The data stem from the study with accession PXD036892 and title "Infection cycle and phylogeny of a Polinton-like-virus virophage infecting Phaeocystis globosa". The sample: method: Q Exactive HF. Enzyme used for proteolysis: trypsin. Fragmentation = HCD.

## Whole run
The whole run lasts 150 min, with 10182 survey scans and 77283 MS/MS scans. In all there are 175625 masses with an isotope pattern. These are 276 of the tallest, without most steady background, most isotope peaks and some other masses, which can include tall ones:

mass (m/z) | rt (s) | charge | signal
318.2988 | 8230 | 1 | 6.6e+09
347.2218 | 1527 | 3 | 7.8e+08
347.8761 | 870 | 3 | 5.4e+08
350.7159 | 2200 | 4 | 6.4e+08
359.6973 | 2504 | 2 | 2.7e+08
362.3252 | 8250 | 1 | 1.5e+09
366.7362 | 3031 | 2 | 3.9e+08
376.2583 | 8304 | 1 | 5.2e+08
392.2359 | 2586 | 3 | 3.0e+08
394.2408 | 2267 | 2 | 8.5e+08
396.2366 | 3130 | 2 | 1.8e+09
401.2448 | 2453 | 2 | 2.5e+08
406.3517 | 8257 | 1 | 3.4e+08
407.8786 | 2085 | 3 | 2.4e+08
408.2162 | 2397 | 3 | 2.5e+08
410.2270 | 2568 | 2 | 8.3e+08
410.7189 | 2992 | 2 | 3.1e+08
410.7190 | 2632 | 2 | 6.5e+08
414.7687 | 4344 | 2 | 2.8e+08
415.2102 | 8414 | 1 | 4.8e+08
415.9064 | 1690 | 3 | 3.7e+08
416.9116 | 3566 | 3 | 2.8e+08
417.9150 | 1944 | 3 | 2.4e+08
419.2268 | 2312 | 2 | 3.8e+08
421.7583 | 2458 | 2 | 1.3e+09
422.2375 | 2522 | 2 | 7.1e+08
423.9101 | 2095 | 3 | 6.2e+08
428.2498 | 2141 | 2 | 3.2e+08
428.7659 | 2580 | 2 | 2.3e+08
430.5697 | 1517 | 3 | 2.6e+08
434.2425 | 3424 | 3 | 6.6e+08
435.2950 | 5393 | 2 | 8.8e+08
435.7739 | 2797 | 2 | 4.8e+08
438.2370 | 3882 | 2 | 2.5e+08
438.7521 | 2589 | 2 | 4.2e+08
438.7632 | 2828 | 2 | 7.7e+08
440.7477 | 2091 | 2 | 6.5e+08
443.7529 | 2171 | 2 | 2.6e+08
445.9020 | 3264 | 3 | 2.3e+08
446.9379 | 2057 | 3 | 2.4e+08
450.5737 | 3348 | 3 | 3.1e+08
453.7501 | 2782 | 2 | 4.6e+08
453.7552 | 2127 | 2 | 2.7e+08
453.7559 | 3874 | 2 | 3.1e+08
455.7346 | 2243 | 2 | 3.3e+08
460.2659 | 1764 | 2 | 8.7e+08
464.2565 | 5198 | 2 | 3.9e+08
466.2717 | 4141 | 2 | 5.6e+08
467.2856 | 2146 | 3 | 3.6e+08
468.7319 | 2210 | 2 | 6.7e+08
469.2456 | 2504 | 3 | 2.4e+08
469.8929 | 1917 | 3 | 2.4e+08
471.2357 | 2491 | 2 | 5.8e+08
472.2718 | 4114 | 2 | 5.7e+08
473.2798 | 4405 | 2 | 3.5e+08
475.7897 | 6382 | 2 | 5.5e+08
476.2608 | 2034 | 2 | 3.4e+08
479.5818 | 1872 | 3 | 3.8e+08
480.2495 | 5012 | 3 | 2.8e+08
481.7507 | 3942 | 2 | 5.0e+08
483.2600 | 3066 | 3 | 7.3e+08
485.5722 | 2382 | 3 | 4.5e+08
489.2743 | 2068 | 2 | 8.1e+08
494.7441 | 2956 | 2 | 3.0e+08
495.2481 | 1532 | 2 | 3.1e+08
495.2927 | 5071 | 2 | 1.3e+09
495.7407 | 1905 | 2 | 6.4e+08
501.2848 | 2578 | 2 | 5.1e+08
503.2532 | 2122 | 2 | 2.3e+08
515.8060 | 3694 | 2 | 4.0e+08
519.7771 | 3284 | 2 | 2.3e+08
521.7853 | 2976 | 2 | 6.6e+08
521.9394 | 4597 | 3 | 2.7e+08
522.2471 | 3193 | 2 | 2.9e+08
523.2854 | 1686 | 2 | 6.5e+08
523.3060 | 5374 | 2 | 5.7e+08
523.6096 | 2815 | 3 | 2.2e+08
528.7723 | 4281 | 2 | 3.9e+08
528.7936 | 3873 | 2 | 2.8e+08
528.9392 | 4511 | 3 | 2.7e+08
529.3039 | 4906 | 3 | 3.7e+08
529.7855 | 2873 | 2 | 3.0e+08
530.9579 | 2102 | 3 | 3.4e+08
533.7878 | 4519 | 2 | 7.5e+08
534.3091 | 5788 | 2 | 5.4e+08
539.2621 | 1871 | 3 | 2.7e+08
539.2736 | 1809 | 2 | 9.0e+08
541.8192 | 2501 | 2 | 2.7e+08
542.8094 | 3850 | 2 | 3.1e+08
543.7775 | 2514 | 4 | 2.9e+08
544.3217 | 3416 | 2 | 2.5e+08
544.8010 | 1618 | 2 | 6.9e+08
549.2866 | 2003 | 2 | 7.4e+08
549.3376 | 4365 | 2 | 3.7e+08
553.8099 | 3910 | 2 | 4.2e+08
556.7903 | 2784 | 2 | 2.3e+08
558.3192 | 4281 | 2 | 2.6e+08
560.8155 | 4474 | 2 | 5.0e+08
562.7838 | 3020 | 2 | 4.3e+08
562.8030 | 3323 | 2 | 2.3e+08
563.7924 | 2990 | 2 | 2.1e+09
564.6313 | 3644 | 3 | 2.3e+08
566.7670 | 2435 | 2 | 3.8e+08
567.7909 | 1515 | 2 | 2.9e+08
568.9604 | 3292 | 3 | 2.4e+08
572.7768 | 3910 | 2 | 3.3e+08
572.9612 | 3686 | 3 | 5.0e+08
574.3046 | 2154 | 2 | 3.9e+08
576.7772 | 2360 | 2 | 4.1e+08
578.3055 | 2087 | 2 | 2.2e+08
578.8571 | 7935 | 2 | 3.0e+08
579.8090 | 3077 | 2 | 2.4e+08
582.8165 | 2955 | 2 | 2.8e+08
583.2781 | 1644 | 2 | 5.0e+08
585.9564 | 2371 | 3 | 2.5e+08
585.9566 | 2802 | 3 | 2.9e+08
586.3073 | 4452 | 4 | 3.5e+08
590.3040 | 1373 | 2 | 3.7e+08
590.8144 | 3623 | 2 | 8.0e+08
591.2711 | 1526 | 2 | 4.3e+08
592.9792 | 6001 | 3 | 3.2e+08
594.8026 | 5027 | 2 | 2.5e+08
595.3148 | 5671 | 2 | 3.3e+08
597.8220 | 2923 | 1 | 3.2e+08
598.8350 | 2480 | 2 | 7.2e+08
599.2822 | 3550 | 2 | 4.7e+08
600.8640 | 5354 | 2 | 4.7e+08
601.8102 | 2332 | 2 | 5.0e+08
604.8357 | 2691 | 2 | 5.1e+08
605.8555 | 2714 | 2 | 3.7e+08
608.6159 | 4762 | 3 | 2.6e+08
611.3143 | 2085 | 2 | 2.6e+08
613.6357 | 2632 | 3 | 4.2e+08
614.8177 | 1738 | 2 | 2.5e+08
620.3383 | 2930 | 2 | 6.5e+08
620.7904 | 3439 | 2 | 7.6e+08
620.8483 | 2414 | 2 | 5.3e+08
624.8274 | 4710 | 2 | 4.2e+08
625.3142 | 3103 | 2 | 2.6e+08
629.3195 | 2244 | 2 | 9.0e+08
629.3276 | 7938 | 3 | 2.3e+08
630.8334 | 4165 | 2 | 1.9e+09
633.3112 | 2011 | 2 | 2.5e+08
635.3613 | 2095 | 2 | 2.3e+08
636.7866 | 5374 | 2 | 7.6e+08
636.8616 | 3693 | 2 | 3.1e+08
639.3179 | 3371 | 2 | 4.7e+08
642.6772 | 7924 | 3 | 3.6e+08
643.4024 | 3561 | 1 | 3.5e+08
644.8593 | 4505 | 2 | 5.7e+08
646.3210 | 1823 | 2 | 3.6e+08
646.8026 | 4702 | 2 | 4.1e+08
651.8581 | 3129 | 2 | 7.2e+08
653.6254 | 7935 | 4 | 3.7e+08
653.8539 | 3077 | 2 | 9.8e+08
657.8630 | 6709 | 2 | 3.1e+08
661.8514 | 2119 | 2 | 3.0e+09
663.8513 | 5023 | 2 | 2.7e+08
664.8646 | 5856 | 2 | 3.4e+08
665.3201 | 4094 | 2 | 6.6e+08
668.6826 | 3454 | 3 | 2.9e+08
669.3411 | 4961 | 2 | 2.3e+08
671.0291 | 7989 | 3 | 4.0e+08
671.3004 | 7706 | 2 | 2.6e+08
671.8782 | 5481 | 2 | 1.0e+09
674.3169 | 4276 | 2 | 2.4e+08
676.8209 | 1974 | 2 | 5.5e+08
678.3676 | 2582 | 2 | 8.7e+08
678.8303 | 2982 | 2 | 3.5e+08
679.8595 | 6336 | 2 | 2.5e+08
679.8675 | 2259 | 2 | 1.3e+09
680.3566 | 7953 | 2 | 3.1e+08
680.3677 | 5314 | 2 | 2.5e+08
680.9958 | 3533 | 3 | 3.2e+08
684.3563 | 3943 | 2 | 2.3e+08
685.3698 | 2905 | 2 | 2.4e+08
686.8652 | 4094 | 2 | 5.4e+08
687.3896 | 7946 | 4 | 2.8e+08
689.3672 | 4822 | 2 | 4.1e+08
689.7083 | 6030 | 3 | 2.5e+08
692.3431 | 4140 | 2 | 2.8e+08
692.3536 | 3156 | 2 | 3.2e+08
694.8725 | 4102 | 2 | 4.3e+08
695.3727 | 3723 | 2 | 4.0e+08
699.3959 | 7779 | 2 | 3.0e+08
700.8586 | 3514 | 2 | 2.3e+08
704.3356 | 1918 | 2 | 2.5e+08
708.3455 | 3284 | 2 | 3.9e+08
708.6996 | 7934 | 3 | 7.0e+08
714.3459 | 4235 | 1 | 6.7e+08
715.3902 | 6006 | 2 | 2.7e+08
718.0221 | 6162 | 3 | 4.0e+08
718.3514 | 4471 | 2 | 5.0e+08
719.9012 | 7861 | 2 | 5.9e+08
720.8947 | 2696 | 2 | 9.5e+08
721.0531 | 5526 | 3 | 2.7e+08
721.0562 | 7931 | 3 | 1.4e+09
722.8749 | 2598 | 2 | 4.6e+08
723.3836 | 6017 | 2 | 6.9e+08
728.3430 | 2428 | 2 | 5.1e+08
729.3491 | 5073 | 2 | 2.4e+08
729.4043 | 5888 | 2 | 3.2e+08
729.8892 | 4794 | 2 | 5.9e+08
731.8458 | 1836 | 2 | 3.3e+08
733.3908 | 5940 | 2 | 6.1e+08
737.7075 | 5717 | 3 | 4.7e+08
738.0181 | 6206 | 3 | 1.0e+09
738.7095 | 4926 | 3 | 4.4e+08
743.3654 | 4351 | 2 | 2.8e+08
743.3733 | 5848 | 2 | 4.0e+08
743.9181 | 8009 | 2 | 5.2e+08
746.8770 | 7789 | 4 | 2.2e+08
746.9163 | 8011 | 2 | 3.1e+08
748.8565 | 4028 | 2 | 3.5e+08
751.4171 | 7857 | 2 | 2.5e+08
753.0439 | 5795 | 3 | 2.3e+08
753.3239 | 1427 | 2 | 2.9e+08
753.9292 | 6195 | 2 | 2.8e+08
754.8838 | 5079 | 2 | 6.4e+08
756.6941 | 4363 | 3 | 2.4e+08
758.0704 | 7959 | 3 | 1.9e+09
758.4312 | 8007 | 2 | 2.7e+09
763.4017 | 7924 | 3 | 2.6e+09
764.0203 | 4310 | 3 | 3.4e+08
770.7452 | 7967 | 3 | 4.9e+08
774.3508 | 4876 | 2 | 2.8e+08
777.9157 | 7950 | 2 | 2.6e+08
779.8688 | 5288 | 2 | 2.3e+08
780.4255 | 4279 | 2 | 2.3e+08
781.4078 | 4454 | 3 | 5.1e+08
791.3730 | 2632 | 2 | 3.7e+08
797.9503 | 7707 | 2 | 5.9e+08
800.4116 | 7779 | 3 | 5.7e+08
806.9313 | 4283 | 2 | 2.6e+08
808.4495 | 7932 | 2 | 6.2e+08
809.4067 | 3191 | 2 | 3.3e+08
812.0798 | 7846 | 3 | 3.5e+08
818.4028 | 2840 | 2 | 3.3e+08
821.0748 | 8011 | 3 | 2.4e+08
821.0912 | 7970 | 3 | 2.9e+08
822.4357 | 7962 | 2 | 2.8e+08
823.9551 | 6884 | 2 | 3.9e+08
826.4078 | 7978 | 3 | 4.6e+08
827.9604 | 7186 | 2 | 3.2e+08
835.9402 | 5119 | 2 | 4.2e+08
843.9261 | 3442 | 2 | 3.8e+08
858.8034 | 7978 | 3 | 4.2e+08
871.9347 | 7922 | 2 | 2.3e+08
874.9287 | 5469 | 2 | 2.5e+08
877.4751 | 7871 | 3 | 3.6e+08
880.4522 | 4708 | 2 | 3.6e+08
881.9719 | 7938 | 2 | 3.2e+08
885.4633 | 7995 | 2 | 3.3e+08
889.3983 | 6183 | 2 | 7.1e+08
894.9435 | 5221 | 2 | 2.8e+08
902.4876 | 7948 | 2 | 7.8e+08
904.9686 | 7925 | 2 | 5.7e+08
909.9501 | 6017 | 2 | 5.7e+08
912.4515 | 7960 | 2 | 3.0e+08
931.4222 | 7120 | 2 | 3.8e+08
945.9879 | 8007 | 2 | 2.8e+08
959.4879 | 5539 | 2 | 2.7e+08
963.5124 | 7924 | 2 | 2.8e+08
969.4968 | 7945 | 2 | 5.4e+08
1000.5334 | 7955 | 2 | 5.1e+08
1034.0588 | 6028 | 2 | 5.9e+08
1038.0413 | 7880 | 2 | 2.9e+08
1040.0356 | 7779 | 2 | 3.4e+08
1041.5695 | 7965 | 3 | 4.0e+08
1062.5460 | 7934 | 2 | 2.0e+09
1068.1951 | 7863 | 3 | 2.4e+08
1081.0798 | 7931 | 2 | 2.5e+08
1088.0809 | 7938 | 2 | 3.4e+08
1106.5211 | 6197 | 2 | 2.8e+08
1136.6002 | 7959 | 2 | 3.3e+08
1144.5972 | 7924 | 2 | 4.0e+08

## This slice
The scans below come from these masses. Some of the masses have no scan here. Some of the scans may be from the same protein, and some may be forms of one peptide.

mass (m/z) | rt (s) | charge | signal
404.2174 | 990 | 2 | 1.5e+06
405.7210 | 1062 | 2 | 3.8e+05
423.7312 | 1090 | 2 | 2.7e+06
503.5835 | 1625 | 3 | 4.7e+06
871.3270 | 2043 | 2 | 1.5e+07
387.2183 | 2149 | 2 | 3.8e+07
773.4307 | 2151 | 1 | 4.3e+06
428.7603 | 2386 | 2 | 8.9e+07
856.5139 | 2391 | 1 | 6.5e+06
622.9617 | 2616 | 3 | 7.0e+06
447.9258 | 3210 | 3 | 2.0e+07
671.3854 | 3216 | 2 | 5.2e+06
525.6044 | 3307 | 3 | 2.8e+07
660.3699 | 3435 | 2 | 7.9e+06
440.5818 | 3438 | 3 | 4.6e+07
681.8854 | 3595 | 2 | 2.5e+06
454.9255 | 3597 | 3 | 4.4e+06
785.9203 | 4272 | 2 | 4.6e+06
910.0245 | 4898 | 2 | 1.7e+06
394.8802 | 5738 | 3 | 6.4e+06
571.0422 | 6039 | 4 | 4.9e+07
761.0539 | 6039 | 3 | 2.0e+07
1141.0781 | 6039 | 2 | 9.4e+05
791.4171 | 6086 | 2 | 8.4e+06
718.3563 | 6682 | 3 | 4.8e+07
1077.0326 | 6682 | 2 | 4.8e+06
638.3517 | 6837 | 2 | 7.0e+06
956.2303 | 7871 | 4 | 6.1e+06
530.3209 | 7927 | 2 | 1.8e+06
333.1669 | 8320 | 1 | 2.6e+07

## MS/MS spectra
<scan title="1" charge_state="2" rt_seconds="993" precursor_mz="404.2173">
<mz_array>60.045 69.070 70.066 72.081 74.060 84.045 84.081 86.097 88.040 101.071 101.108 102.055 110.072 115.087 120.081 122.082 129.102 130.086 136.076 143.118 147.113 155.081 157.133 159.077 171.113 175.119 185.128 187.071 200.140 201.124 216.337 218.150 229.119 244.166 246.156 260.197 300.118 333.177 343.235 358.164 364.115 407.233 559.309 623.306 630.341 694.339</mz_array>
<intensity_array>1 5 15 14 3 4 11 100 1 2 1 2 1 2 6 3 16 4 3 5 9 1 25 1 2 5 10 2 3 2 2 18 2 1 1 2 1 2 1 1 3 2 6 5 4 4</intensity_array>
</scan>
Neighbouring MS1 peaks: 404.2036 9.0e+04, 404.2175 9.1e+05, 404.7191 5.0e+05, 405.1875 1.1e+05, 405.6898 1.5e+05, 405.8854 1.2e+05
Marked peaks: 147.113 y1 +K, 260.197 y2 +L, 407.233 y3 +M(ox), 623.306 y5 +SE, 694.339 y6 +A, 185.128 b2 +IA, 129.102 y1-H2O, 130.086 y1-NH3, 343.235 y3-CH4SO, 559.309 y5-CH4SO, 630.341 y6-CH4SO, 157.133 a2, 244.166 a3, 159.077 int AS, 364.115 int SEM(ox), 60.045 Imm-S, 84.045 Imm-E-H2O, 84.081 Imm-K-NH3, 86.097 Imm-L/I, 101.108 Imm-K, 102.055 Imm-E
Best match: IASEM(ox)LK (0.98)
From: Small ribosomal subunit protein eS1 (PANT1444_LOCUS15629, A0A7S0HQA3, Phaeocystis antarctica)

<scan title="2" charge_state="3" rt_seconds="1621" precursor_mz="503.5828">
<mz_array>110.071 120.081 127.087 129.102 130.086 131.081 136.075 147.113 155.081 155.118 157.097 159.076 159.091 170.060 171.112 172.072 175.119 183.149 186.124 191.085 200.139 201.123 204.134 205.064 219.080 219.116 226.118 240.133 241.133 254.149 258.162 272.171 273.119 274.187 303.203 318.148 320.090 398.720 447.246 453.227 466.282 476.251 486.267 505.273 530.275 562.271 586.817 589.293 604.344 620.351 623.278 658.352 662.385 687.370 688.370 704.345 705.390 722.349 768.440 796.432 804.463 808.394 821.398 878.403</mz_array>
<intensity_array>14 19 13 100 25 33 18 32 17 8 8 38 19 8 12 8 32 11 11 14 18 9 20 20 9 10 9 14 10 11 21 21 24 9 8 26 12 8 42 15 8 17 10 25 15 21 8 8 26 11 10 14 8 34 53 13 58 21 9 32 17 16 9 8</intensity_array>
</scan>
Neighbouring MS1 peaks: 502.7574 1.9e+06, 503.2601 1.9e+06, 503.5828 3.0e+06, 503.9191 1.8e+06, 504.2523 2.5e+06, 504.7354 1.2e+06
Marked peaks: 147.113 y1 +K, 505.273 y4 +SRD, 604.344 y5 +V, 705.390 y6 +T, 804.463 y7 +V, 476.251 y8++ +M(ox), 562.271 y10++ +GD, 704.345 y13++ +GNL, 159.076 b2 +TG, 273.119 b3 +N, 129.102 y1-H2O, 130.086 y1-NH3, 687.370 y6-H2O, 688.370 y6-NH3, 530.275 y10-CH4SO++, 131.081 a2, 320.090 int GDM(ox)
Best match: TGNLGDM(ox)VTVSRDK (0.99)
From: Large ribosomal subunit protein eL22 (PANT1444_LOCUS1430, A0A7S0E0Z6, Phaeocystis antarctica)

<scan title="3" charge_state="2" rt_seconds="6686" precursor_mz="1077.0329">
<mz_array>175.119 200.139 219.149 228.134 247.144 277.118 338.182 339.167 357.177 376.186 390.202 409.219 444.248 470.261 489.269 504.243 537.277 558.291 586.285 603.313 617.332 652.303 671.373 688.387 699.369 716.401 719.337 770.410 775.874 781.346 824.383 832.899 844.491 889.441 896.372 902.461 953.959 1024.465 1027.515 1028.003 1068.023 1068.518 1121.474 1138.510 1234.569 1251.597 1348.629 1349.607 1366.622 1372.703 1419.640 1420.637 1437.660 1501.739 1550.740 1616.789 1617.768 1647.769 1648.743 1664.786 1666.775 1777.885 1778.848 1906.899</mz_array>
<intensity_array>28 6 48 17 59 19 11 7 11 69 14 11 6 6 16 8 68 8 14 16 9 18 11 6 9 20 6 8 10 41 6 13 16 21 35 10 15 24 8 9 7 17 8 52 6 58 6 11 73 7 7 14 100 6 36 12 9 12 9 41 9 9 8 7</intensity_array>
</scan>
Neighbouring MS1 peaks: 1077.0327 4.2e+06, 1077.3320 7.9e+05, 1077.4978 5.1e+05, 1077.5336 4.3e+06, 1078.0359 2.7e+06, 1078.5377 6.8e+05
Marked peaks: 175.119 y1 +R, 338.182 y2 +Y, 409.219 y3 +A, 537.277 y4 +Q, 652.303 y5 +D, 781.346 y6 +E, 896.372 y7 +D, 1024.465 y8 +K, 1138.510 y9 +N, 1251.597 y10 +L, 1366.622 y11 +D, 1437.660 y12 +A, 719.337 y12++, 1550.740 y13 +L, 775.874 y13++, 1664.786 y14 +N, 832.899 y14++, 889.441 y15++ +L, 1906.899 y16 +E, 953.959 y16++, 247.144 b2 +VF, 376.186 b3 +E, 489.269 b4 +L, 603.313 b5 +N, 716.401 b6 +L, 902.461 b8 +AD, 1372.703 b12, 1501.739 b13 +E, 1616.789 b14 +D, 1121.474 y9-NH3, 1234.569 y10-NH3, 1419.640 y12-H2O, 1420.637 y12-NH3, 1647.769 y14-NH3, 824.383 y14-NH3++, 586.285 b5-NH3, 699.369 b6-NH3, 770.410 b7-NH3, 219.149 a2, 1068.023 prec-H2O++, 1068.518 prec-NH3++, 200.139 int LN-CO, 228.134 int LN, 277.118 int FE, 339.167 int ELN-H2O, 357.177 int ELN, 390.202 int FEL, 470.261 int ELNL, 504.243 int FELN
Best match: VFELNLADLNKDEDQAYR (0.99)
From: Small ribosomal subunit protein eS1 (PANT1444_LOCUS15629, A0A7S0HQA3, Phaeocystis antarctica)

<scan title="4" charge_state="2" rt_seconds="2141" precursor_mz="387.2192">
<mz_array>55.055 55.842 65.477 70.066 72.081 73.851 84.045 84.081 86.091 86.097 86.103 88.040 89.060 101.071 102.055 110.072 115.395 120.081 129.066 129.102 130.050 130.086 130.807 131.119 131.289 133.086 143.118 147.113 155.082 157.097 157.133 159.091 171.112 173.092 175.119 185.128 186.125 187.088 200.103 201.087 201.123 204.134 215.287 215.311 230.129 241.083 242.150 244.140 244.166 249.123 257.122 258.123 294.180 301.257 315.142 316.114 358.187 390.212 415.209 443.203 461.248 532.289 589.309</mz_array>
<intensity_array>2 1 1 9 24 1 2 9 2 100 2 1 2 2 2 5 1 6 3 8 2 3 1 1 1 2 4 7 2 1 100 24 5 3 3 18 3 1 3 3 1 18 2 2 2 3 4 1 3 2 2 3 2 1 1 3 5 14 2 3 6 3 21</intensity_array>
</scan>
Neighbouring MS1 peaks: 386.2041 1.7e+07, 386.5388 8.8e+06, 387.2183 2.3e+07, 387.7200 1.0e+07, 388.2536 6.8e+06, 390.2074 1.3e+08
Marked peaks: 147.113 y1 +K, 204.134 y2 +G, 390.212 y3 +W, 461.248 y4 +A, 532.289 y5 +A, 589.309 y6 +G, 185.128 b2 +AL, 242.150 b3 +G, 129.102 y1-H2O, 130.086 y1-NH3, 186.125 y2-H2O, 157.133 a2, 101.071 int GA-CO, 129.066 int GA, 143.118 int LG-CO, 171.112 int LG, 200.103 int GAA, 230.129 int AW-CO, 258.123 int AW, 315.142 int AWG, 84.081 Imm-K-NH3, 86.097 Imm-L/I, 159.091 Imm-W
Best match: ALGAAWGK (0.99)
From: HMG box domain-containing protein (PANT1444_LOCUS3677, A0A7S0HFJ1, Phaeocystis antarctica)

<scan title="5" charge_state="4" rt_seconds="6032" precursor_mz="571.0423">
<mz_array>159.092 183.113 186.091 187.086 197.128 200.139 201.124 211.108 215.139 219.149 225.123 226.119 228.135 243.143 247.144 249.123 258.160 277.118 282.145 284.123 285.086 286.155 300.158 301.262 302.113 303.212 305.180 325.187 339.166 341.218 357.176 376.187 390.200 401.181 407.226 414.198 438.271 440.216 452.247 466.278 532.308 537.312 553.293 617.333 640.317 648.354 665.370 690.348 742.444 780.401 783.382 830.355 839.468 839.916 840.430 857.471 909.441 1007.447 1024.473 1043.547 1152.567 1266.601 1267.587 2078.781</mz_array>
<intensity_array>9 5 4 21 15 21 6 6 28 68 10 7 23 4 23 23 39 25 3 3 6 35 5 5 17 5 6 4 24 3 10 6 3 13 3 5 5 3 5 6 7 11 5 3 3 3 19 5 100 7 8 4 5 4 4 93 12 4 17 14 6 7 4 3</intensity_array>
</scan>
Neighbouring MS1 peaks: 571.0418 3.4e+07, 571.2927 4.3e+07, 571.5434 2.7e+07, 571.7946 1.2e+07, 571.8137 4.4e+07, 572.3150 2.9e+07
Compared with scan 3, this peptide measures about 128.09 Da heavier. Shared peaks include that scan's b2 and b3. Shifted by that mass: scan 3's y1 to 303.212 (y2 here), y2 to 466.278 (y3 here), y3 to 537.312 (y4 here), y4 to 665.370 (y5 here), y5 to 780.401 (y6 here).
Marked peaks: 303.212 y2 +RK, 466.278 y3 +Y, 537.312 y4 +A, 665.370 y5 +Q, 780.401 y6 +D, 909.441 y7 +E, 1024.473 y8 +D, 1152.567 y9 +K, 1266.601 y10 +N, 690.348 y11++ +L, 783.382 y13++ +AD, 839.916 y14++ +L, 247.144 b2 +VF, 376.187 b3 +E, 648.354 y5-NH3, 1007.447 y8-NH3, 219.149 a2, 300.158 int LAD, 339.166 int ELN-H2O, 341.218 int LNL, 357.176 int ELN, 390.200 int FEL, 414.198 int NLAD
Best match: VFELNLADLNKDEDQAYRK (0.99)
From: Small ribosomal subunit protein eS1 (PANT1444_LOCUS15629, A0A7S0HQA3, Phaeocystis antarctica)

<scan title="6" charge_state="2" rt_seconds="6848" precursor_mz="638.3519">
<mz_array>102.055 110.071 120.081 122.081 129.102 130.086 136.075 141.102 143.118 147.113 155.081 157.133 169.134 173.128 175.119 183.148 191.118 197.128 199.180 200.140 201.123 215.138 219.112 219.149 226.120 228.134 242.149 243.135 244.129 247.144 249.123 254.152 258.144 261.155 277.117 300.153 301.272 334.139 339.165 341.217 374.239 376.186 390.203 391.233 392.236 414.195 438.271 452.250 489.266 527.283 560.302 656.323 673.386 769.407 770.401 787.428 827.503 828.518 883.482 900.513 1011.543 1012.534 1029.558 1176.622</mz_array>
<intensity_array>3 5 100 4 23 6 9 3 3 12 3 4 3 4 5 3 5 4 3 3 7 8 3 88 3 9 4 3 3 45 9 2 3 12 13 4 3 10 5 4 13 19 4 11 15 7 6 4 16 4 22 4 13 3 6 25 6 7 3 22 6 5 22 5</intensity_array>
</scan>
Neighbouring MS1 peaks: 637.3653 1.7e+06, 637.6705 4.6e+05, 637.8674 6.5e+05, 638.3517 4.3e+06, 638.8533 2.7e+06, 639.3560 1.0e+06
Compared with scan 3, the neutral mass is about 877.36 Da lighter. Recurring here: scan 3's b2, b3 and b4. Moved by the same mass: scan 3's y9 to 261.155 (y2 here), y10 to 374.239 (y3 here), y12 to 560.302 (y5 here), y13 to 673.386 (y6 here), y16 to 1029.558 (y9 here).
Marked peaks: 147.113 y1 +K, 261.155 y2 +N, 374.239 y3 +L, 560.302 y5 +AD, 673.386 y6 +L, 900.513 y8 +LN, 1029.558 y9 +E, 1176.622 y10 +F, 247.144 b2 +VF, 376.186 b3 +E, 489.266 b4 +L, 787.428 b7 +NLA, 129.102 y1-H2O, 130.086 y1-NH3, 244.129 y2-NH3, 883.482 y8-NH3, 1011.543 y9-H2O, 1012.534 y9-NH3, 770.401 b7-NH3, 219.149 a2, 200.140 int LN-CO, 215.138 int EL-CO, 228.134 int LN, 243.135 int EL, 249.123 int FE-CO, 277.117 int FE, 300.153 int LAD, 341.217 int LNL, 390.203 int FEL, 414.195 int NLAD, 102.055 Imm-E, 120.081 Imm-F
Best match: VFELNLADLNK (0.99)
From: Small ribosomal subunit protein eS1 (PANT1444_LOCUS15629, A0A7S0HQA3, Phaeocystis antarctica)

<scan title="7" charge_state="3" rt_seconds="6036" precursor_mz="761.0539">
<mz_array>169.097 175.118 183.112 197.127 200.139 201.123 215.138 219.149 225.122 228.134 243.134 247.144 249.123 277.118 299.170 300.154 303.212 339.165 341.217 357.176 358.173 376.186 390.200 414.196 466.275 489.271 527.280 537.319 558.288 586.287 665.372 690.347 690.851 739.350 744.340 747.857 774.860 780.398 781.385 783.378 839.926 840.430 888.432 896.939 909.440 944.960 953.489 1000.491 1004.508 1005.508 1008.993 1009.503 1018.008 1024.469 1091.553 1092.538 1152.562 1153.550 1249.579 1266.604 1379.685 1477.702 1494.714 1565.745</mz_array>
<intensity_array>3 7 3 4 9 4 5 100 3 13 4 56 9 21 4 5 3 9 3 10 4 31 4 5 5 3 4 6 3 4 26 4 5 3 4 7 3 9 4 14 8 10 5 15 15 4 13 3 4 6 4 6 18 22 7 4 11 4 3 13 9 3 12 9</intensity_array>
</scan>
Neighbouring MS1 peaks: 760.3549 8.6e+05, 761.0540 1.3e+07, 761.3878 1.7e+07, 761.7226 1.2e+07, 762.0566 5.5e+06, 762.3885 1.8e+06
Same neutral mass as scan 5, in a different charge state and at about the same time. Shared peaks include that scan's y6, y7, y8, y9, y10, y11++, y13++ and y14++.
Marked peaks: 303.212 y2 +RK, 466.275 y3 +Y, 537.319 y4 +A, 665.372 y5 +Q, 780.398 y6 +D, 909.440 y7 +E, 1024.469 y8 +D, 1152.562 y9 +K, 1266.604 y10 +N, 1379.685 y11 +L, 690.347 y11++, 1494.714 y12 +D, 747.857 y12++, 1565.745 y13 +A, 783.378 y13++, 839.926 y14++ +L, 896.939 y15++ +N, 953.489 y16++ +L, 1018.008 y17++ +E, 1091.553 y18++ +F, 247.144 b2 +VF, 376.186 b3 +E, 489.271 b4 +L, 1249.579 y10-NH3, 1477.702 y12-NH3, 739.350 y12-NH3++, 774.860 y13-NH3++, 888.432 y15-NH3++, 944.960 y16-NH3++, 1008.993 y17-H2O++, 1009.503 y17-NH3++, 358.173 b3-H2O, 586.287 b5-NH3, 219.149 a2, 200.139 int LN-CO, 215.138 int EL-CO, 225.122 int EL-H2O, 228.134 int LN, 243.134 int EL, 249.123 int FE-CO, 277.118 int FE, 299.170 int NLA, 300.154 int LAD, 339.165 int ELN-H2O, 341.217 int LNL, 357.176 int ELN, 390.200 int FEL, 414.196 int NLAD, 690.851 y11++ isotope, 840.430 y14++ isotope
Best match: VFELNLADLNKDEDQAYRK (0.99)
From: Small ribosomal subunit protein eS1 (PANT1444_LOCUS15629, A0A7S0HQA3, Phaeocystis antarctica)

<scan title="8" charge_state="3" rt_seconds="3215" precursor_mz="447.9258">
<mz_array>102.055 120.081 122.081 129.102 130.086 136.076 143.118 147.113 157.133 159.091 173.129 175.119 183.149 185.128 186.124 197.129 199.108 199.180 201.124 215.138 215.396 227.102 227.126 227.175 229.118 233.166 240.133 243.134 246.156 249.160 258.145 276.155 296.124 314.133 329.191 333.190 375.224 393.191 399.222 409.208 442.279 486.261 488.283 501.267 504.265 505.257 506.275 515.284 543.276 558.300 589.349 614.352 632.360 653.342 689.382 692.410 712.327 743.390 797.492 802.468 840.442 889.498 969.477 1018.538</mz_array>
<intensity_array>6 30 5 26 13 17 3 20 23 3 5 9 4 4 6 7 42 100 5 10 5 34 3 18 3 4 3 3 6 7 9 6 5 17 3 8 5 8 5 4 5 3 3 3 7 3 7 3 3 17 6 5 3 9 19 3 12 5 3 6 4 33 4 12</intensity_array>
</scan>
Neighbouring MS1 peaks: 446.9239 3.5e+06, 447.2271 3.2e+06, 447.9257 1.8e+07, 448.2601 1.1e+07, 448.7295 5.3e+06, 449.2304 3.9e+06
Marked peaks: 147.113 y1 +K, 276.155 y2 +E, 375.224 y3 +V, 504.265 y4 +E, 632.360 y5 +K, 689.382 y6 +G, 802.468 y7 +I, 889.498 y8 +S, 1018.538 y9 +E, 558.300 y10++ +P, 227.175 b2 +LI, 129.102 y1-H2O, 130.086 y1-NH3, 258.145 y2-H2O, 614.352 y5-H2O, 199.180 a2, 173.129 int SI-CO, 186.124 int GK, 199.108 int PE-CO, 201.124 int SI, 227.102 int PE, 229.118 int EV, 296.124 int PES-H2O, 314.133 int PES, 102.055 Imm-E
Best match: LIPESIGKEVEK (0.99)
From: Small ribosomal subunit protein eS1 (PANT1444_LOCUS15629, A0A7S0HQA3, Phaeocystis antarctica)

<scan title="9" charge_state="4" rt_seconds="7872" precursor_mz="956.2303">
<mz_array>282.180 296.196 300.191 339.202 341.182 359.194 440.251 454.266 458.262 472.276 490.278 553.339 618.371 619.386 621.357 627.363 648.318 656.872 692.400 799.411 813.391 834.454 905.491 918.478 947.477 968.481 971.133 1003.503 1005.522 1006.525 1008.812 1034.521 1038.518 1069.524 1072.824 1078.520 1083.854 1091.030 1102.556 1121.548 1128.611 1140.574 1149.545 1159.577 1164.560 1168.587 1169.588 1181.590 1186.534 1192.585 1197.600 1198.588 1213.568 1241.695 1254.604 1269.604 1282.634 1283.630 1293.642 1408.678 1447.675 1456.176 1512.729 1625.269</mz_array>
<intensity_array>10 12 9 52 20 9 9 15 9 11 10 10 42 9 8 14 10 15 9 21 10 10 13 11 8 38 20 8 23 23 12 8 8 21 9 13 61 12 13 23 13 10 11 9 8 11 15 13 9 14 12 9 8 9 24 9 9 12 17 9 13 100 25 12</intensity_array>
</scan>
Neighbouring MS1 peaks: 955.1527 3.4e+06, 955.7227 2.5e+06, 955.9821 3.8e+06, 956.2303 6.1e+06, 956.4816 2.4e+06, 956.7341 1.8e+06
Marked peaks: 490.278 y4, 618.371 y5 +K, 834.454 y7 +TD, 905.491 y8 +A, 1034.521 y9 +E, 1121.548 y10 +S, 1192.585 y11 +A, 1293.642 y12 +T, 1091.030 y20++, 1269.604 y23++ +LED, 1456.176 y26++ +PFE, 971.133 y26+++, 1512.729 y27++ +L, 1008.812 y27+++, 1625.269 y29++ +PQ, 1083.854 y29+++, 300.191 b3 +LVS, 458.262 b5 +AS, 1447.675 y26-NH3++, 282.180 b3-H2O, 440.251 b5-H2O, 553.339 b6-H2O, 339.202 int LPQ, 341.182 int DKP, 359.194 int SASL
Best match: LVSASLPQLPFELEDASRSEEEVTASEATDKPFAR isolated at M+2 (0.90)
From: aspartate--tRNA ligase (PANT1444_LOCUS3947, A0A7S0E5Z4, Phaeocystis antarctica)

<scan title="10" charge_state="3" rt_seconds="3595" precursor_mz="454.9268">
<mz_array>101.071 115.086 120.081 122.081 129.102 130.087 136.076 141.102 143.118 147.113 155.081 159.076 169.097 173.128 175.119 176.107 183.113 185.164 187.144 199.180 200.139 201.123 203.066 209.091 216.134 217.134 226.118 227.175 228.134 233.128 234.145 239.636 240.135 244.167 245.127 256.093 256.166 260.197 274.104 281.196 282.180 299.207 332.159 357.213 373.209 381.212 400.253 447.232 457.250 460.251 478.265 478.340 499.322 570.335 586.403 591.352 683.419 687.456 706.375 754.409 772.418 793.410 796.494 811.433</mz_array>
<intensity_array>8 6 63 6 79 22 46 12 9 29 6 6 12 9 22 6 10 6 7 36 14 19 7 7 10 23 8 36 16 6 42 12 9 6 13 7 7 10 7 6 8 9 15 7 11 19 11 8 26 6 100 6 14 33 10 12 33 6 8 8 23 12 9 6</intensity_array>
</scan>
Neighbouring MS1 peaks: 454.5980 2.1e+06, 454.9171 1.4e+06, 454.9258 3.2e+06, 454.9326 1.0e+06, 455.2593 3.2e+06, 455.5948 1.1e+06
Marked peaks: 147.113 y1 +K, 234.145 y2 +S, 381.212 y3 +F, 478.265 y4 +P, 239.636 y4++, 591.352 y5 +I, 706.375 y6 +D, 793.410 y7 +S, 200.139 b2 +AK, 299.207 b3 +V, 400.253 b4 +T, 499.322 b5 +V, 772.418 b8 +ASD, 129.102 y1-H2O, 130.087 y1-NH3, 216.134 y2-H2O, 460.251 y4-H2O, 183.113 b2-NH3, 281.196 b3-H2O, 282.180 b3-NH3, 141.102 b3-H2O++, 754.409 b8-H2O, 159.076 int AS, 173.128 int VT-CO, 201.123 int VT, 203.066 int SD, 217.134 int PF-CO, 245.127 int PF, 256.093 int ASD-H2O, 274.104 int ASD, 332.159 int PFS, 120.081 Imm-F
Best match: AKVTVASDIPFSK (0.99)
From: Large ribosomal subunit protein eL22 (PANT1444_LOCUS1430, A0A7S0E0Z6, Phaeocystis antarctica)

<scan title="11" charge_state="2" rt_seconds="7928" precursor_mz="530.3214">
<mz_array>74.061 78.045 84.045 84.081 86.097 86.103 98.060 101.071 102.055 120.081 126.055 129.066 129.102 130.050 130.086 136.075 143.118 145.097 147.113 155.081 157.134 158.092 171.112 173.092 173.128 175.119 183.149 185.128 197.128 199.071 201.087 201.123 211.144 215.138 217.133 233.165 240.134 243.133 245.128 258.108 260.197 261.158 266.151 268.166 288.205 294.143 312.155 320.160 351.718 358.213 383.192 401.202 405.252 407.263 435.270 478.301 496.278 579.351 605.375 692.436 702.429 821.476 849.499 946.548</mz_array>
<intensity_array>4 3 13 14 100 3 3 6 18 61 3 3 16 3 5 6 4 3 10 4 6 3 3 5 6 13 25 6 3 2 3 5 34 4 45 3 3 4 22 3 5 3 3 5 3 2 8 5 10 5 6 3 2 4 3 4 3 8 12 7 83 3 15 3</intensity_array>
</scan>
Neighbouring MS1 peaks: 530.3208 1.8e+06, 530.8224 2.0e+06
Marked peaks: 175.119 y1 +R, 288.205 y2 +L, 435.270 y3 +F, 605.375 y5 +GL, 702.429 y6 +P, 351.718 y6++, 849.499 y7 +F, 946.548 y8 +P, 211.144 b2 +LP, 358.213 b3 +F, 158.092 y1-NH3, 183.149 a2, 143.118 int GL-CO, 155.081 int PG, 171.112 int GL, 217.133 int PF-CO, 233.165 int LF-CO, 245.128 int PF, 261.158 int LF, 268.166 int PGL, 86.097 Imm-L/I, 120.081 Imm-F
Best match: LPFPGLFLR (0.99)
From: VOC domain-containing protein (PANT1444_LOCUS15801, A0A7S0F2V3, Phaeocystis antarctica)

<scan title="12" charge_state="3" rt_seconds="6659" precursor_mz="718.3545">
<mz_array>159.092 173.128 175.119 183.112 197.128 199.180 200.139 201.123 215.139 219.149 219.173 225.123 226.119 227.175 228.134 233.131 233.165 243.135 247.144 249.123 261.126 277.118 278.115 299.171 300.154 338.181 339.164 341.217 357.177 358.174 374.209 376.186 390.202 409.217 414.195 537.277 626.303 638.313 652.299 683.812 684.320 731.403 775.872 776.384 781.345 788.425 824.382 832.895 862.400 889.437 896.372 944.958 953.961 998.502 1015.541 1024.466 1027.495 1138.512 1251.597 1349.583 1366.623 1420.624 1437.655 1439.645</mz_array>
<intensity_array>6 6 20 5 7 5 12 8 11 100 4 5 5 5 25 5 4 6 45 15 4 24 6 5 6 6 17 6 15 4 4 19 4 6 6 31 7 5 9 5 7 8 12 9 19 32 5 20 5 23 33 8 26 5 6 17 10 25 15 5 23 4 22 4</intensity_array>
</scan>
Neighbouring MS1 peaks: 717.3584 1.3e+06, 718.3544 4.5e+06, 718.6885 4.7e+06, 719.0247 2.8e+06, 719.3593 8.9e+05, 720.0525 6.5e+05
Same neutral mass as scan 3, in a different charge state and at about the same time. The peaks in common include scan 3's y9, y10, y11, y12, y13++, y14++, y15++ and y16++.
Marked peaks: 175.119 y1 +R, 338.181 y2 +Y, 409.217 y3 +A, 537.277 y4 +Q, 652.299 y5 +D, 781.345 y6 +E, 896.372 y7 +D, 1024.466 y8 +K, 1138.512 y9 +N, 1251.597 y10 +L, 626.303 y10++, 1366.623 y11 +D, 683.812 y11++, 1437.655 y12 +A, 775.872 y13++ +L, 832.895 y14++ +N, 889.437 y15++ +L, 953.961 y16++ +E, 1027.495 y17++ +F, 247.144 b2 +VF, 376.186 b3 +E, 1015.541 b9, 1349.583 y11-NH3, 1420.624 y12-NH3, 824.382 y14-NH3++, 944.958 y16-H2O++, 358.174 b3-H2O, 219.149 a2, 200.139 int LN-CO, 215.139 int EL-CO, 225.123 int EL-H2O, 228.134 int LN, 243.135 int EL, 249.123 int FE-CO, 277.118 int FE, 299.171 int NLA, 300.154 int LAD, 339.164 int ELN-H2O, 341.217 int LNL, 357.177 int ELN, 390.202 int FEL, 414.195 int NLAD, 684.320 y11++ isotope
Best match: VFELNLADLNKDEDQAYR (0.99)
From: Small ribosomal subunit protein eS1 (PANT1444_LOCUS15629, A0A7S0HQA3, Phaeocystis antarctica)

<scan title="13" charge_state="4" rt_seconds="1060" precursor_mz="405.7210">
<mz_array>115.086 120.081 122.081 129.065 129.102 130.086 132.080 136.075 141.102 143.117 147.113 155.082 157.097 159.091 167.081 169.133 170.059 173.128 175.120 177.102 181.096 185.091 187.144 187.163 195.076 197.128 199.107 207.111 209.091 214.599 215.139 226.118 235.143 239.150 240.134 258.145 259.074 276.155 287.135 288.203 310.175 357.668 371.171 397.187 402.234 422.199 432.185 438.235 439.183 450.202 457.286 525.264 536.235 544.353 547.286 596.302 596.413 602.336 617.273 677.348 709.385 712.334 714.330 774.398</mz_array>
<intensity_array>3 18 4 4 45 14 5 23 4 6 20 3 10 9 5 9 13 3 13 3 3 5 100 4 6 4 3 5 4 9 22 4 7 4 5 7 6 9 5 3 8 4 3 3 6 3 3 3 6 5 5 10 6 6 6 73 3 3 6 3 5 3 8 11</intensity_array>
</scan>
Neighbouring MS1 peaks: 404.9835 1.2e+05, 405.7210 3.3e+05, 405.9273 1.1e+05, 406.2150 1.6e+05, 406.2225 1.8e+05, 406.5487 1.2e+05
Marked peaks: none made
Best match: no confident match

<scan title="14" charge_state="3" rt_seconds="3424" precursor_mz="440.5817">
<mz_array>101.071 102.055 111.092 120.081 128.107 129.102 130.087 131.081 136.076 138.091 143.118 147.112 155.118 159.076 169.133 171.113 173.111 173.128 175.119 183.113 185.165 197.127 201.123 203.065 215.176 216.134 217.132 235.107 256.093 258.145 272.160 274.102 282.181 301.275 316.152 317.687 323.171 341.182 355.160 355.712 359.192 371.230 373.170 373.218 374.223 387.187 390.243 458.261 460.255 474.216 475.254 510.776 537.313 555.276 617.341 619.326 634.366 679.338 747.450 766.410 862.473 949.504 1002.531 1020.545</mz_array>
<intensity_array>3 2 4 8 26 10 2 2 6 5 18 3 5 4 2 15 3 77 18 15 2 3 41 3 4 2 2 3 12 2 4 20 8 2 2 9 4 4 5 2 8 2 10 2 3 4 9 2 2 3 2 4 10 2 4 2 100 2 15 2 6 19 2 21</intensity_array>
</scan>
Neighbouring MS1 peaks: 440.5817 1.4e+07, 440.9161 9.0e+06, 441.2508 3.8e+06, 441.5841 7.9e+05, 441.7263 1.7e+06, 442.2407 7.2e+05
Marked peaks: 175.119 y1 +R, 390.243 y3 +SK, 537.313 y4 +F, 634.366 y5 +P, 317.687 y5++, 747.450 y6 +I, 862.473 y7 +D, 949.504 y8 +S, 475.254 y8++, 1020.545 y9 +A, 510.776 y9++, 201.123 b2 +VT, 371.230 b4 +VA, 458.261 b5 +S, 373.218 y3-NH3, 617.341 y5-NH3, 1002.531 y9-H2O, 183.113 b2-H2O, 282.181 b3-H2O, 555.276 b6-H2O, 173.128 a2, 131.081 int AS-CO, 143.118 int VA-CO, 159.076 int AS, 171.113 int VA, 203.065 int SD, 216.134 int SK, 235.107 int FS, 256.093 int ASD-H2O, 258.145 int VAS, 272.160 int TVA, 274.102 int ASD, 316.152 int SDI, 359.192 int TVAS, 373.170 int VASD, 387.187 int ASDI, 460.255 int PFSK, 120.081 Imm-F
Best match: VTVASDIPFSKR (0.99)
From: Large ribosomal subunit protein eL22 (PANT1444_LOCUS1430, A0A7S0E0Z6, Phaeocystis antarctica)

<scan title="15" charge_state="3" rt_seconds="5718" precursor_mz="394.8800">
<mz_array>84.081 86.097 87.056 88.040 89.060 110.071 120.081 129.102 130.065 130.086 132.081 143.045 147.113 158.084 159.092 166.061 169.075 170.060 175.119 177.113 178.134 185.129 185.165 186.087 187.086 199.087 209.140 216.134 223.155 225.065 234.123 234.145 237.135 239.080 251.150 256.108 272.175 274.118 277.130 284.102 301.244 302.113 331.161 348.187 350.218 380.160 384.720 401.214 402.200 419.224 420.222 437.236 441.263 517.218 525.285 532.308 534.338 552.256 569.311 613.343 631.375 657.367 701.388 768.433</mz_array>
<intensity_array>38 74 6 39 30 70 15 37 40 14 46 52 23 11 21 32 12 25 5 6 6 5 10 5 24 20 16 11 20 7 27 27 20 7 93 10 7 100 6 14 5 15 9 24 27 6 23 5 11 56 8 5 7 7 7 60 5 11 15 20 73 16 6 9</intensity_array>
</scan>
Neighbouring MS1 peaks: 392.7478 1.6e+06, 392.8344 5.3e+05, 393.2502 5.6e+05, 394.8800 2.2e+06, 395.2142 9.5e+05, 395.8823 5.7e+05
Marked peaks: 147.113 y1 +K, 234.145 y2 +S, 348.187 y3 +N, 419.224 y4 +A, 532.308 y5 +I, 631.375 y6 +V, 768.433 y7 +H, 384.720 y7++, 441.263 y8++ +L, 302.113 b2 +DW, 552.256 b4 +LH, 129.102 y1-H2O, 130.086 y1-NH3, 216.134 y2-H2O, 331.161 y3-NH3, 401.214 y4-H2O, 402.200 y4-NH3, 284.102 b2-H2O, 88.040 a1, 274.118 a2, 185.129 int IA, 186.087 int AN, 209.140 int HV-CO, 223.155 int LH-CO, 237.135 int HV, 251.150 int LH, 350.218 int LHV, 84.081 Imm-K-NH3, 86.097 Imm-L/I, 87.056 Imm-N, 110.071 Imm-H, 159.092 Imm-W
Best match: DWLHVIANSK (0.99)
From: Large ribosomal subunit protein eL22 (PANT1444_LOCUS1430, A0A7S0E0Z6, Phaeocystis antarctica)

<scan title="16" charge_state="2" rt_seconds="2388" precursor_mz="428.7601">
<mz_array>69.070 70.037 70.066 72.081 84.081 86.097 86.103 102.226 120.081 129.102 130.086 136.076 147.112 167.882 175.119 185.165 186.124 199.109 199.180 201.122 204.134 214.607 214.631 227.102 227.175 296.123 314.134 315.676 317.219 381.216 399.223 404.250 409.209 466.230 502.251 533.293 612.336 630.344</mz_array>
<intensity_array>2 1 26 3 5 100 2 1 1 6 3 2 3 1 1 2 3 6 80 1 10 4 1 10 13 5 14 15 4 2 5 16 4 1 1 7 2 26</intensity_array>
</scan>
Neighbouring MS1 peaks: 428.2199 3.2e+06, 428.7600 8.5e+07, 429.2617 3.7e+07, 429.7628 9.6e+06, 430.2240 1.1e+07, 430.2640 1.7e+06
Relative to scan 8, this peptide measures about 485.25 Da lighter. Shared peaks include that scan's b2 and y1. Moved by the same mass, divided by the ion's charge: that scan's y6 to 204.134 (y2 here), y7 to 317.219 (y3 here), y8 to 404.250 (y4 here), y9 to 533.293 (y5 here), y10++ to 315.676 (y6++ here).
Marked peaks: 147.112 y1 +K, 204.134 y2 +G, 317.219 y3 +I, 404.250 y4 +S, 533.293 y5 +E, 630.344 y6 +P, 315.676 y6++, 227.175 b2 +LI, 129.102 y1-H2O, 130.086 y1-NH3, 186.124 y2-H2O, 612.336 y6-H2O, 199.180 a2, 199.109 int PE-CO, 201.122 int SI, 227.102 int PE, 296.123 int PES-H2O, 314.134 int PES, 70.066 Imm-P, 84.081 Imm-K-NH3, 86.097 Imm-L/I
Best match: LIPESIGK (0.99)
From: Small ribosomal subunit protein eS1 (PANT1444_LOCUS15629, A0A7S0HQA3, Phaeocystis antarctica)

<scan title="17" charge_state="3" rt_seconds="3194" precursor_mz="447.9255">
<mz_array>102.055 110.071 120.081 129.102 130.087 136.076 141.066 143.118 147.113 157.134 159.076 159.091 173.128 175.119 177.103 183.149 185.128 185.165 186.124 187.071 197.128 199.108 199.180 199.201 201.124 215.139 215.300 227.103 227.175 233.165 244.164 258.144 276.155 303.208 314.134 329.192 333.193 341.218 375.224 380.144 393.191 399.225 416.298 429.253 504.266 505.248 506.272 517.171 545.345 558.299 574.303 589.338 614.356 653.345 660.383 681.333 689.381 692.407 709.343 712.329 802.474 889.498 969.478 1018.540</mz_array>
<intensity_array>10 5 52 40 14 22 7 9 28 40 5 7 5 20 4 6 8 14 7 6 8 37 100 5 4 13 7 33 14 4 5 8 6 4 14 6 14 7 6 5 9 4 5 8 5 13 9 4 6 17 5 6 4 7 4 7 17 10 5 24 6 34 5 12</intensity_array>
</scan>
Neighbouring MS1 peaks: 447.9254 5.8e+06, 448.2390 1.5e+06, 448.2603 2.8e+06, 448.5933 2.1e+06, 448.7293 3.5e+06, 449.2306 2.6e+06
The same precursor as scan 8 and at about the same time. The peaks in common include scan 8's y2, y3, y4, y6, y7, y8, y9 and y10++.
Marked peaks: 147.113 y1 +K, 276.155 y2 +E, 375.224 y3 +V, 504.266 y4 +E, 689.381 y6 +GK, 802.474 y7 +I, 889.498 y8 +S, 1018.540 y9 +E, 558.299 y10++ +P, 227.175 b2 +LI, 129.102 y1-H2O, 130.087 y1-NH3, 258.144 y2-H2O, 614.356 y5-H2O, 199.180 a2, 314.134 int PES, 102.055 Imm-E
Best match: LIPESIGKEVEK (0.99)
From: Small ribosomal subunit protein eS1 (PANT1444_LOCUS15629, A0A7S0HQA3, Phaeocystis antarctica)

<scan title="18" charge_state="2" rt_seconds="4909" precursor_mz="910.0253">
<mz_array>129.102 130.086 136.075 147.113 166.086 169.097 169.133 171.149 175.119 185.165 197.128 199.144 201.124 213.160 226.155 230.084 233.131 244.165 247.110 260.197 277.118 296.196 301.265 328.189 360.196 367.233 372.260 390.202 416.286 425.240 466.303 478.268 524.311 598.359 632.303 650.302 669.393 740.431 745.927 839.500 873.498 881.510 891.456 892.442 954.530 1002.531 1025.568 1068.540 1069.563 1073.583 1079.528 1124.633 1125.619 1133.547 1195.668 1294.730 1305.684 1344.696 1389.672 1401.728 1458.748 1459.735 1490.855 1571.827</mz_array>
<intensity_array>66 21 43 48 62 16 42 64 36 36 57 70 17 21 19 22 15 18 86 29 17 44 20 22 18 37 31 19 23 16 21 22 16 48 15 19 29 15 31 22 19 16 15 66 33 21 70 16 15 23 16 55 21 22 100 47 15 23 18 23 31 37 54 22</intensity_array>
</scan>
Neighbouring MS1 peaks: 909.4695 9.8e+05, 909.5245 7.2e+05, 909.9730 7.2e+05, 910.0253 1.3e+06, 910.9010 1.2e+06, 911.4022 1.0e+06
Marked peaks: none made
Best match: unidentified

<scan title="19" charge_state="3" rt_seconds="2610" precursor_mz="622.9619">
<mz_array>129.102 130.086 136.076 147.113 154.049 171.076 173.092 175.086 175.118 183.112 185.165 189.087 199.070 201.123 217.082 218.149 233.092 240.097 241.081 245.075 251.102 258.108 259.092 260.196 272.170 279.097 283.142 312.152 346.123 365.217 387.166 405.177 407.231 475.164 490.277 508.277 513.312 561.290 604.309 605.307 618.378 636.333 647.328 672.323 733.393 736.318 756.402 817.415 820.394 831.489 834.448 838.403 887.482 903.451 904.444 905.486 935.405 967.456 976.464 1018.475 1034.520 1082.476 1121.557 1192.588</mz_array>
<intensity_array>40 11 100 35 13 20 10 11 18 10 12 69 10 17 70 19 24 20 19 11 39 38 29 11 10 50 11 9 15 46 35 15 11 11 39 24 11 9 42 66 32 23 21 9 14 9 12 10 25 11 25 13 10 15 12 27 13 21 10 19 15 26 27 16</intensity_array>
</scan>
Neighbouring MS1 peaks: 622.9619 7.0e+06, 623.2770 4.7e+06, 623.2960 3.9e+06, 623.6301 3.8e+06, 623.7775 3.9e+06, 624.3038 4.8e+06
Marked peaks: 175.118 y1 +R, 490.277 y4 +PFA, 618.378 y5 +K, 733.393 y6 +D, 834.448 y7 +T, 905.486 y8 +A, 1034.520 y9 +E, 1121.557 y10 +S, 561.290 y10++, 1192.588 y11 +A, 647.328 y12++ +T, 217.082 b2 +SE, 346.123 b3 +E, 475.164 b4 +E, 817.415 y7-NH3, 887.482 y8-H2O, 199.070 b2-H2O, 189.087 a2
Best match: SEEEVTASEATDKPFAR (0.99)
From: aspartate--tRNA ligase (PANT1444_LOCUS3947, A0A7S0E5Z4, Phaeocystis antarctica)

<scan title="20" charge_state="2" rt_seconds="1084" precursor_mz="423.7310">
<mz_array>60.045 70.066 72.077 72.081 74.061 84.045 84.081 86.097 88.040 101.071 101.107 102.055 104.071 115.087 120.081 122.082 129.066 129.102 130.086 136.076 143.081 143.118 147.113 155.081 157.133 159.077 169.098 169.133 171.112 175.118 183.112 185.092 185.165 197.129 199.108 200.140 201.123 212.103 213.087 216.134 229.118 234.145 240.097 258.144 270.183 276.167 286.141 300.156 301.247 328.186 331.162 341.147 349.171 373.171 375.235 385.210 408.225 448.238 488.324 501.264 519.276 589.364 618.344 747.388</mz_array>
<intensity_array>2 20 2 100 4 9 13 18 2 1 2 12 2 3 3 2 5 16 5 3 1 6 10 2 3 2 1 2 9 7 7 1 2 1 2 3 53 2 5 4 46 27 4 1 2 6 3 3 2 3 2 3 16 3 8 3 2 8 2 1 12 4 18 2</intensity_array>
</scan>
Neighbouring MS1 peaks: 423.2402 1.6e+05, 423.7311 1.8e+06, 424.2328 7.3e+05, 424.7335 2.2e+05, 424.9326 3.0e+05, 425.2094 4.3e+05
Marked peaks: 147.113 y1 +K, 234.145 y2 +S, 349.171 y3 +D, 448.238 y4 +V, 519.276 y5 +A, 618.344 y6 +V, 747.388 y7 +E, 229.118 b2 +VE, 328.186 b3 +V, 129.102 y1-H2O, 130.086 y1-NH3, 216.134 y2-H2O, 331.162 y3-H2O, 501.264 y5-H2O, 201.123 a2, 143.118 int VA-CO, 171.112 int VA, 270.183 int VAV, 286.141 int AVD, 300.156 int EVA, 373.171 int AVDS, 385.210 int VAVD, 60.045 Imm-S, 72.081 Imm-V, 84.045 Imm-E-H2O, 84.081 Imm-K-NH3, 88.040 Imm-D, 101.107 Imm-K, 102.055 Imm-E
Best match: VEVAVDSK (0.99)
From: Small ribosomal subunit protein eS1 (PANT1444_LOCUS15629, A0A7S0HQA3, Phaeocystis antarctica)

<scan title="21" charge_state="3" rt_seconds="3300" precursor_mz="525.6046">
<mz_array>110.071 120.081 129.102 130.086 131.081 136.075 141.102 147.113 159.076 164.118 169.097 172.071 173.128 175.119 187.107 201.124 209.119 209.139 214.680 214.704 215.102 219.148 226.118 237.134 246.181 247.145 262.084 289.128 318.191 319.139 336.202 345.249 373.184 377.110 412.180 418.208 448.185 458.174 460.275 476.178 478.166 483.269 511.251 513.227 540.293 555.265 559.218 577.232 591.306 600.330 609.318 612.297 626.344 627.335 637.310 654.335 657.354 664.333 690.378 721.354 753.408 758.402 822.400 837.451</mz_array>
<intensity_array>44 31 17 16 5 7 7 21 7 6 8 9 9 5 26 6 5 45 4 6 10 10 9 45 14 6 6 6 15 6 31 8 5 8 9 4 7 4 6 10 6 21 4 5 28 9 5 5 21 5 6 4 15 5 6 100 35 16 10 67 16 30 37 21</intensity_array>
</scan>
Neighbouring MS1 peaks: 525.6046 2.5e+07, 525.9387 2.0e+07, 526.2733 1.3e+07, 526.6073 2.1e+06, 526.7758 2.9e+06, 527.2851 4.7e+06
Marked peaks: none made
Best match: unidentified

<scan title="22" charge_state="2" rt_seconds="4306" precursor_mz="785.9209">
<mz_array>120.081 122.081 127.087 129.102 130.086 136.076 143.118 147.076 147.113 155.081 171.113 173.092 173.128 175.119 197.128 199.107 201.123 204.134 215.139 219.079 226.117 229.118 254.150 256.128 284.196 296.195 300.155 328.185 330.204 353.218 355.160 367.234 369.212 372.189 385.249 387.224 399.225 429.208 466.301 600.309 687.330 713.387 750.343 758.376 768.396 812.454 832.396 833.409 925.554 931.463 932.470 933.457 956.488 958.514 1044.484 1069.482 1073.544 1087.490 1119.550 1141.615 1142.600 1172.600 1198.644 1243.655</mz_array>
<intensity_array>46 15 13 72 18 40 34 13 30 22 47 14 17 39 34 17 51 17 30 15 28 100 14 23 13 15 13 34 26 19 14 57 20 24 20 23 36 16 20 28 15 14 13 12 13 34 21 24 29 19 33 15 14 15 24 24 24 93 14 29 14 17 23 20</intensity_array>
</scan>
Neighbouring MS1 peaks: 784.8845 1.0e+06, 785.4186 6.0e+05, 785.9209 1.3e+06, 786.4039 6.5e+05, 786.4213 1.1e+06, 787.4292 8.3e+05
Relative to scan 20, the neutral mass is about 724.38 Da heavier. The peaks in common include scan 20's b2 and b3. Shifted by that mass: scan 20's y2 to 958.514 (y10 here), y3 to 1073.544 (y11 here), y4 to 1172.600 (y12 here), y5 to 1243.655 (y13 here).
Marked peaks: 330.204 y3 +PTL, 387.224 y4 +G, 958.514 y10, 1073.544 y11 +D, 1172.600 y12 +V, 1243.655 y13 +A, 229.118 b2 +VE, 328.185 b3 +V, 399.225 b4 +A, 215.139 y2-H2O, 369.212 y4-H2O, 201.123 a2, 254.150 int VGP, 256.128 int GPT, 300.155 int EVA
Best match: VEVAVDSKAEGVGPTL (0.90)
From: Small ribosomal subunit protein eS1 (PANT1444_LOCUS15629, A0A7S0HQA3, Phaeocystis antarctica)

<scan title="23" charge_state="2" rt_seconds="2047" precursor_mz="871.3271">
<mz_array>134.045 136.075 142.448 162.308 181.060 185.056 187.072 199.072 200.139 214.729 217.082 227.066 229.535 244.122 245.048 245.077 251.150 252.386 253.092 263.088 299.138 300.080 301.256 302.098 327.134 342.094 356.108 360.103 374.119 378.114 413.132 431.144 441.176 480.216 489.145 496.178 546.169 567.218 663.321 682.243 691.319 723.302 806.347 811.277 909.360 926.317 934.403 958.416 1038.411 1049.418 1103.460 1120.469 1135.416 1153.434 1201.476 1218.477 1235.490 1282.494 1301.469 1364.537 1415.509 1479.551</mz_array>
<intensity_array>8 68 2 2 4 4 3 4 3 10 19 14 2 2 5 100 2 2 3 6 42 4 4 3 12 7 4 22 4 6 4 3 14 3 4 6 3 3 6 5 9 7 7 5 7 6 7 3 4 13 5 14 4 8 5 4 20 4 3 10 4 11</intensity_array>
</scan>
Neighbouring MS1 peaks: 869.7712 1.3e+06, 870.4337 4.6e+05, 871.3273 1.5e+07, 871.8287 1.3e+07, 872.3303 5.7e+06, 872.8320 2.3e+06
Marked peaks: 134.045 y1 +D, 263.088 y2 +E, 378.114 y3 +D, 1301.469 y11, 1415.509 y12 +N, 327.134 b2 +YY, 441.176 b3 +N, 691.319 b5 +IH, 806.347 b6 +D, 934.403 b7 +Q, 1120.469 b9 +DA, 1235.490 b10 +D, 1364.537 b11 +E, 1479.551 b12 +D, 245.077 y2-H2O, 360.103 y3-H2O, 489.145 y4-H2O, 1218.477 b10-NH3, 299.138 a2, 663.321 a5, 187.072 int DA, 251.150 int IH, 253.092 int HD, 302.098 int DAD, 356.108 int EDE-H2O, 374.119 int EDE, 431.144 int DADE, 496.178 int HDQD, 136.075 Imm-Y
Best match: YYNIHDQDADEDED (0.99)
From: Large ribosomal subunit protein eL22 (PANT1444_LOCUS1430, A0A7S0E0Z6, Phaeocystis antarctica)

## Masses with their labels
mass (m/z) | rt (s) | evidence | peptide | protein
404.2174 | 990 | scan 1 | IASEM(ox)LK | Small ribosomal subunit protein eS1 (A0A7S0HQA3)
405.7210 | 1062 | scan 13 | unknown | -
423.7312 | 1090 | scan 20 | VEVAVDSK | Small ribosomal subunit protein eS1 (A0A7S0HQA3)
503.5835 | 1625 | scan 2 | TGNLGDM(ox)VTVSRDK | Large ribosomal subunit protein eL22 (A0A7S0E0Z6)
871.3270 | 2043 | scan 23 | YYNIHDQDADEDED | Large ribosomal subunit protein eL22 (A0A7S0E0Z6)
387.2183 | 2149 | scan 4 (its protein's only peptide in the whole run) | ALGAAWGK | HMG box domain-containing protein (A0A7S0HFJ1) (rests on one peptide)
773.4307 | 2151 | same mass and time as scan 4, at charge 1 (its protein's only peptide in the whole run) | ALGAAWGK | HMG box domain-containing protein (A0A7S0HFJ1) (rests on one peptide)
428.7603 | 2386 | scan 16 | LIPESIGK | Small ribosomal subunit protein eS1 (A0A7S0HQA3)
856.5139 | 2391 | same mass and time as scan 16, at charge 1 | LIPESIGK | Small ribosomal subunit protein eS1 (A0A7S0HQA3)
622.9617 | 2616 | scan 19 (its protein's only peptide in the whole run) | SEEEVTASEATDKPFAR | aspartate--tRNA ligase (A0A7S0E5Z4) (rests on one peptide)
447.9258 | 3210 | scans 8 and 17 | LIPESIGKEVEK | Small ribosomal subunit protein eS1 (A0A7S0HQA3)
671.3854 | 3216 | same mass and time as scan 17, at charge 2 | LIPESIGKEVEK | Small ribosomal subunit protein eS1 (A0A7S0HQA3)
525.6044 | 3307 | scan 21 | unknown | -
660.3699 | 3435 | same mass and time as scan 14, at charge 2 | VTVASDIPFSKR | Large ribosomal subunit protein eL22 (A0A7S0E0Z6)
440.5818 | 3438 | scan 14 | VTVASDIPFSKR | Large ribosomal subunit protein eL22 (A0A7S0E0Z6)
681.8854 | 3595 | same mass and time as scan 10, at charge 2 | AKVTVASDIPFSK | Large ribosomal subunit protein eL22 (A0A7S0E0Z6)
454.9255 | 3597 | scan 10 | AKVTVASDIPFSK | Large ribosomal subunit protein eL22 (A0A7S0E0Z6)
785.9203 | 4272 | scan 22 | VEVAVDSKAEGVGPTL | Small ribosomal subunit protein eS1 (A0A7S0HQA3)
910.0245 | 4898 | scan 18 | unknown | -
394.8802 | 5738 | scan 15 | DWLHVIANSK | Large ribosomal subunit protein eL22 (A0A7S0E0Z6)
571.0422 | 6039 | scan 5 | VFELNLADLNKDEDQAYRK | Small ribosomal subunit protein eS1 (A0A7S0HQA3)
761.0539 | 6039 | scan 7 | VFELNLADLNKDEDQAYRK | Small ribosomal subunit protein eS1 (A0A7S0HQA3)
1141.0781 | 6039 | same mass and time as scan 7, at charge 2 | VFELNLADLNKDEDQAYRK | Small ribosomal subunit protein eS1 (A0A7S0HQA3)
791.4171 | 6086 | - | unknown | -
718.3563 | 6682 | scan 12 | VFELNLADLNKDEDQAYR | Small ribosomal subunit protein eS1 (A0A7S0HQA3)
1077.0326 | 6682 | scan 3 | VFELNLADLNKDEDQAYR | Small ribosomal subunit protein eS1 (A0A7S0HQA3)
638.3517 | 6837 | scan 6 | VFELNLADLNK | Small ribosomal subunit protein eS1 (A0A7S0HQA3)
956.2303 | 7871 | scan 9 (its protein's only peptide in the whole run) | LVSASLPQLPFELEDASRSEEEVTASEATDKPFAR isolated at M+2 | aspartate--tRNA ligase (A0A7S0E5Z4) (rests on one peptide)
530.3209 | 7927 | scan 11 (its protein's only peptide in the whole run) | LPFPGLFLR | VOC domain-containing protein (A0A7S0F2V3) (rests on one peptide)
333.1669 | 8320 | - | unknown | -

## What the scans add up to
- Scans 1, 3, 5, 6, 7, 8, 12, 16, 17, 20 and 22: 8 peptides of Small ribosomal subunit protein eS1 (PANT1444_LOCUS15629, A0A7S0HQA3, Phaeocystis antarctica). These scans cover residues 56-62, 65-83, 188-199 and 244-259 of its 259 residues.
- Scans 2, 10, 14, 15 and 23: 5 peptides of Large ribosomal subunit protein eL22 (PANT1444_LOCUS1430, A0A7S0E0Z6, Phaeocystis antarctica). These scans cover residues 50-77, 94-103 and 110-123 of its 123 residues.
- Scans 9 and 19: 2 peptides of aspartate--tRNA ligase (PANT1444_LOCUS3947, A0A7S0E5Z4, Phaeocystis antarctica). These scans cover residues 255-289 of its 618 residues.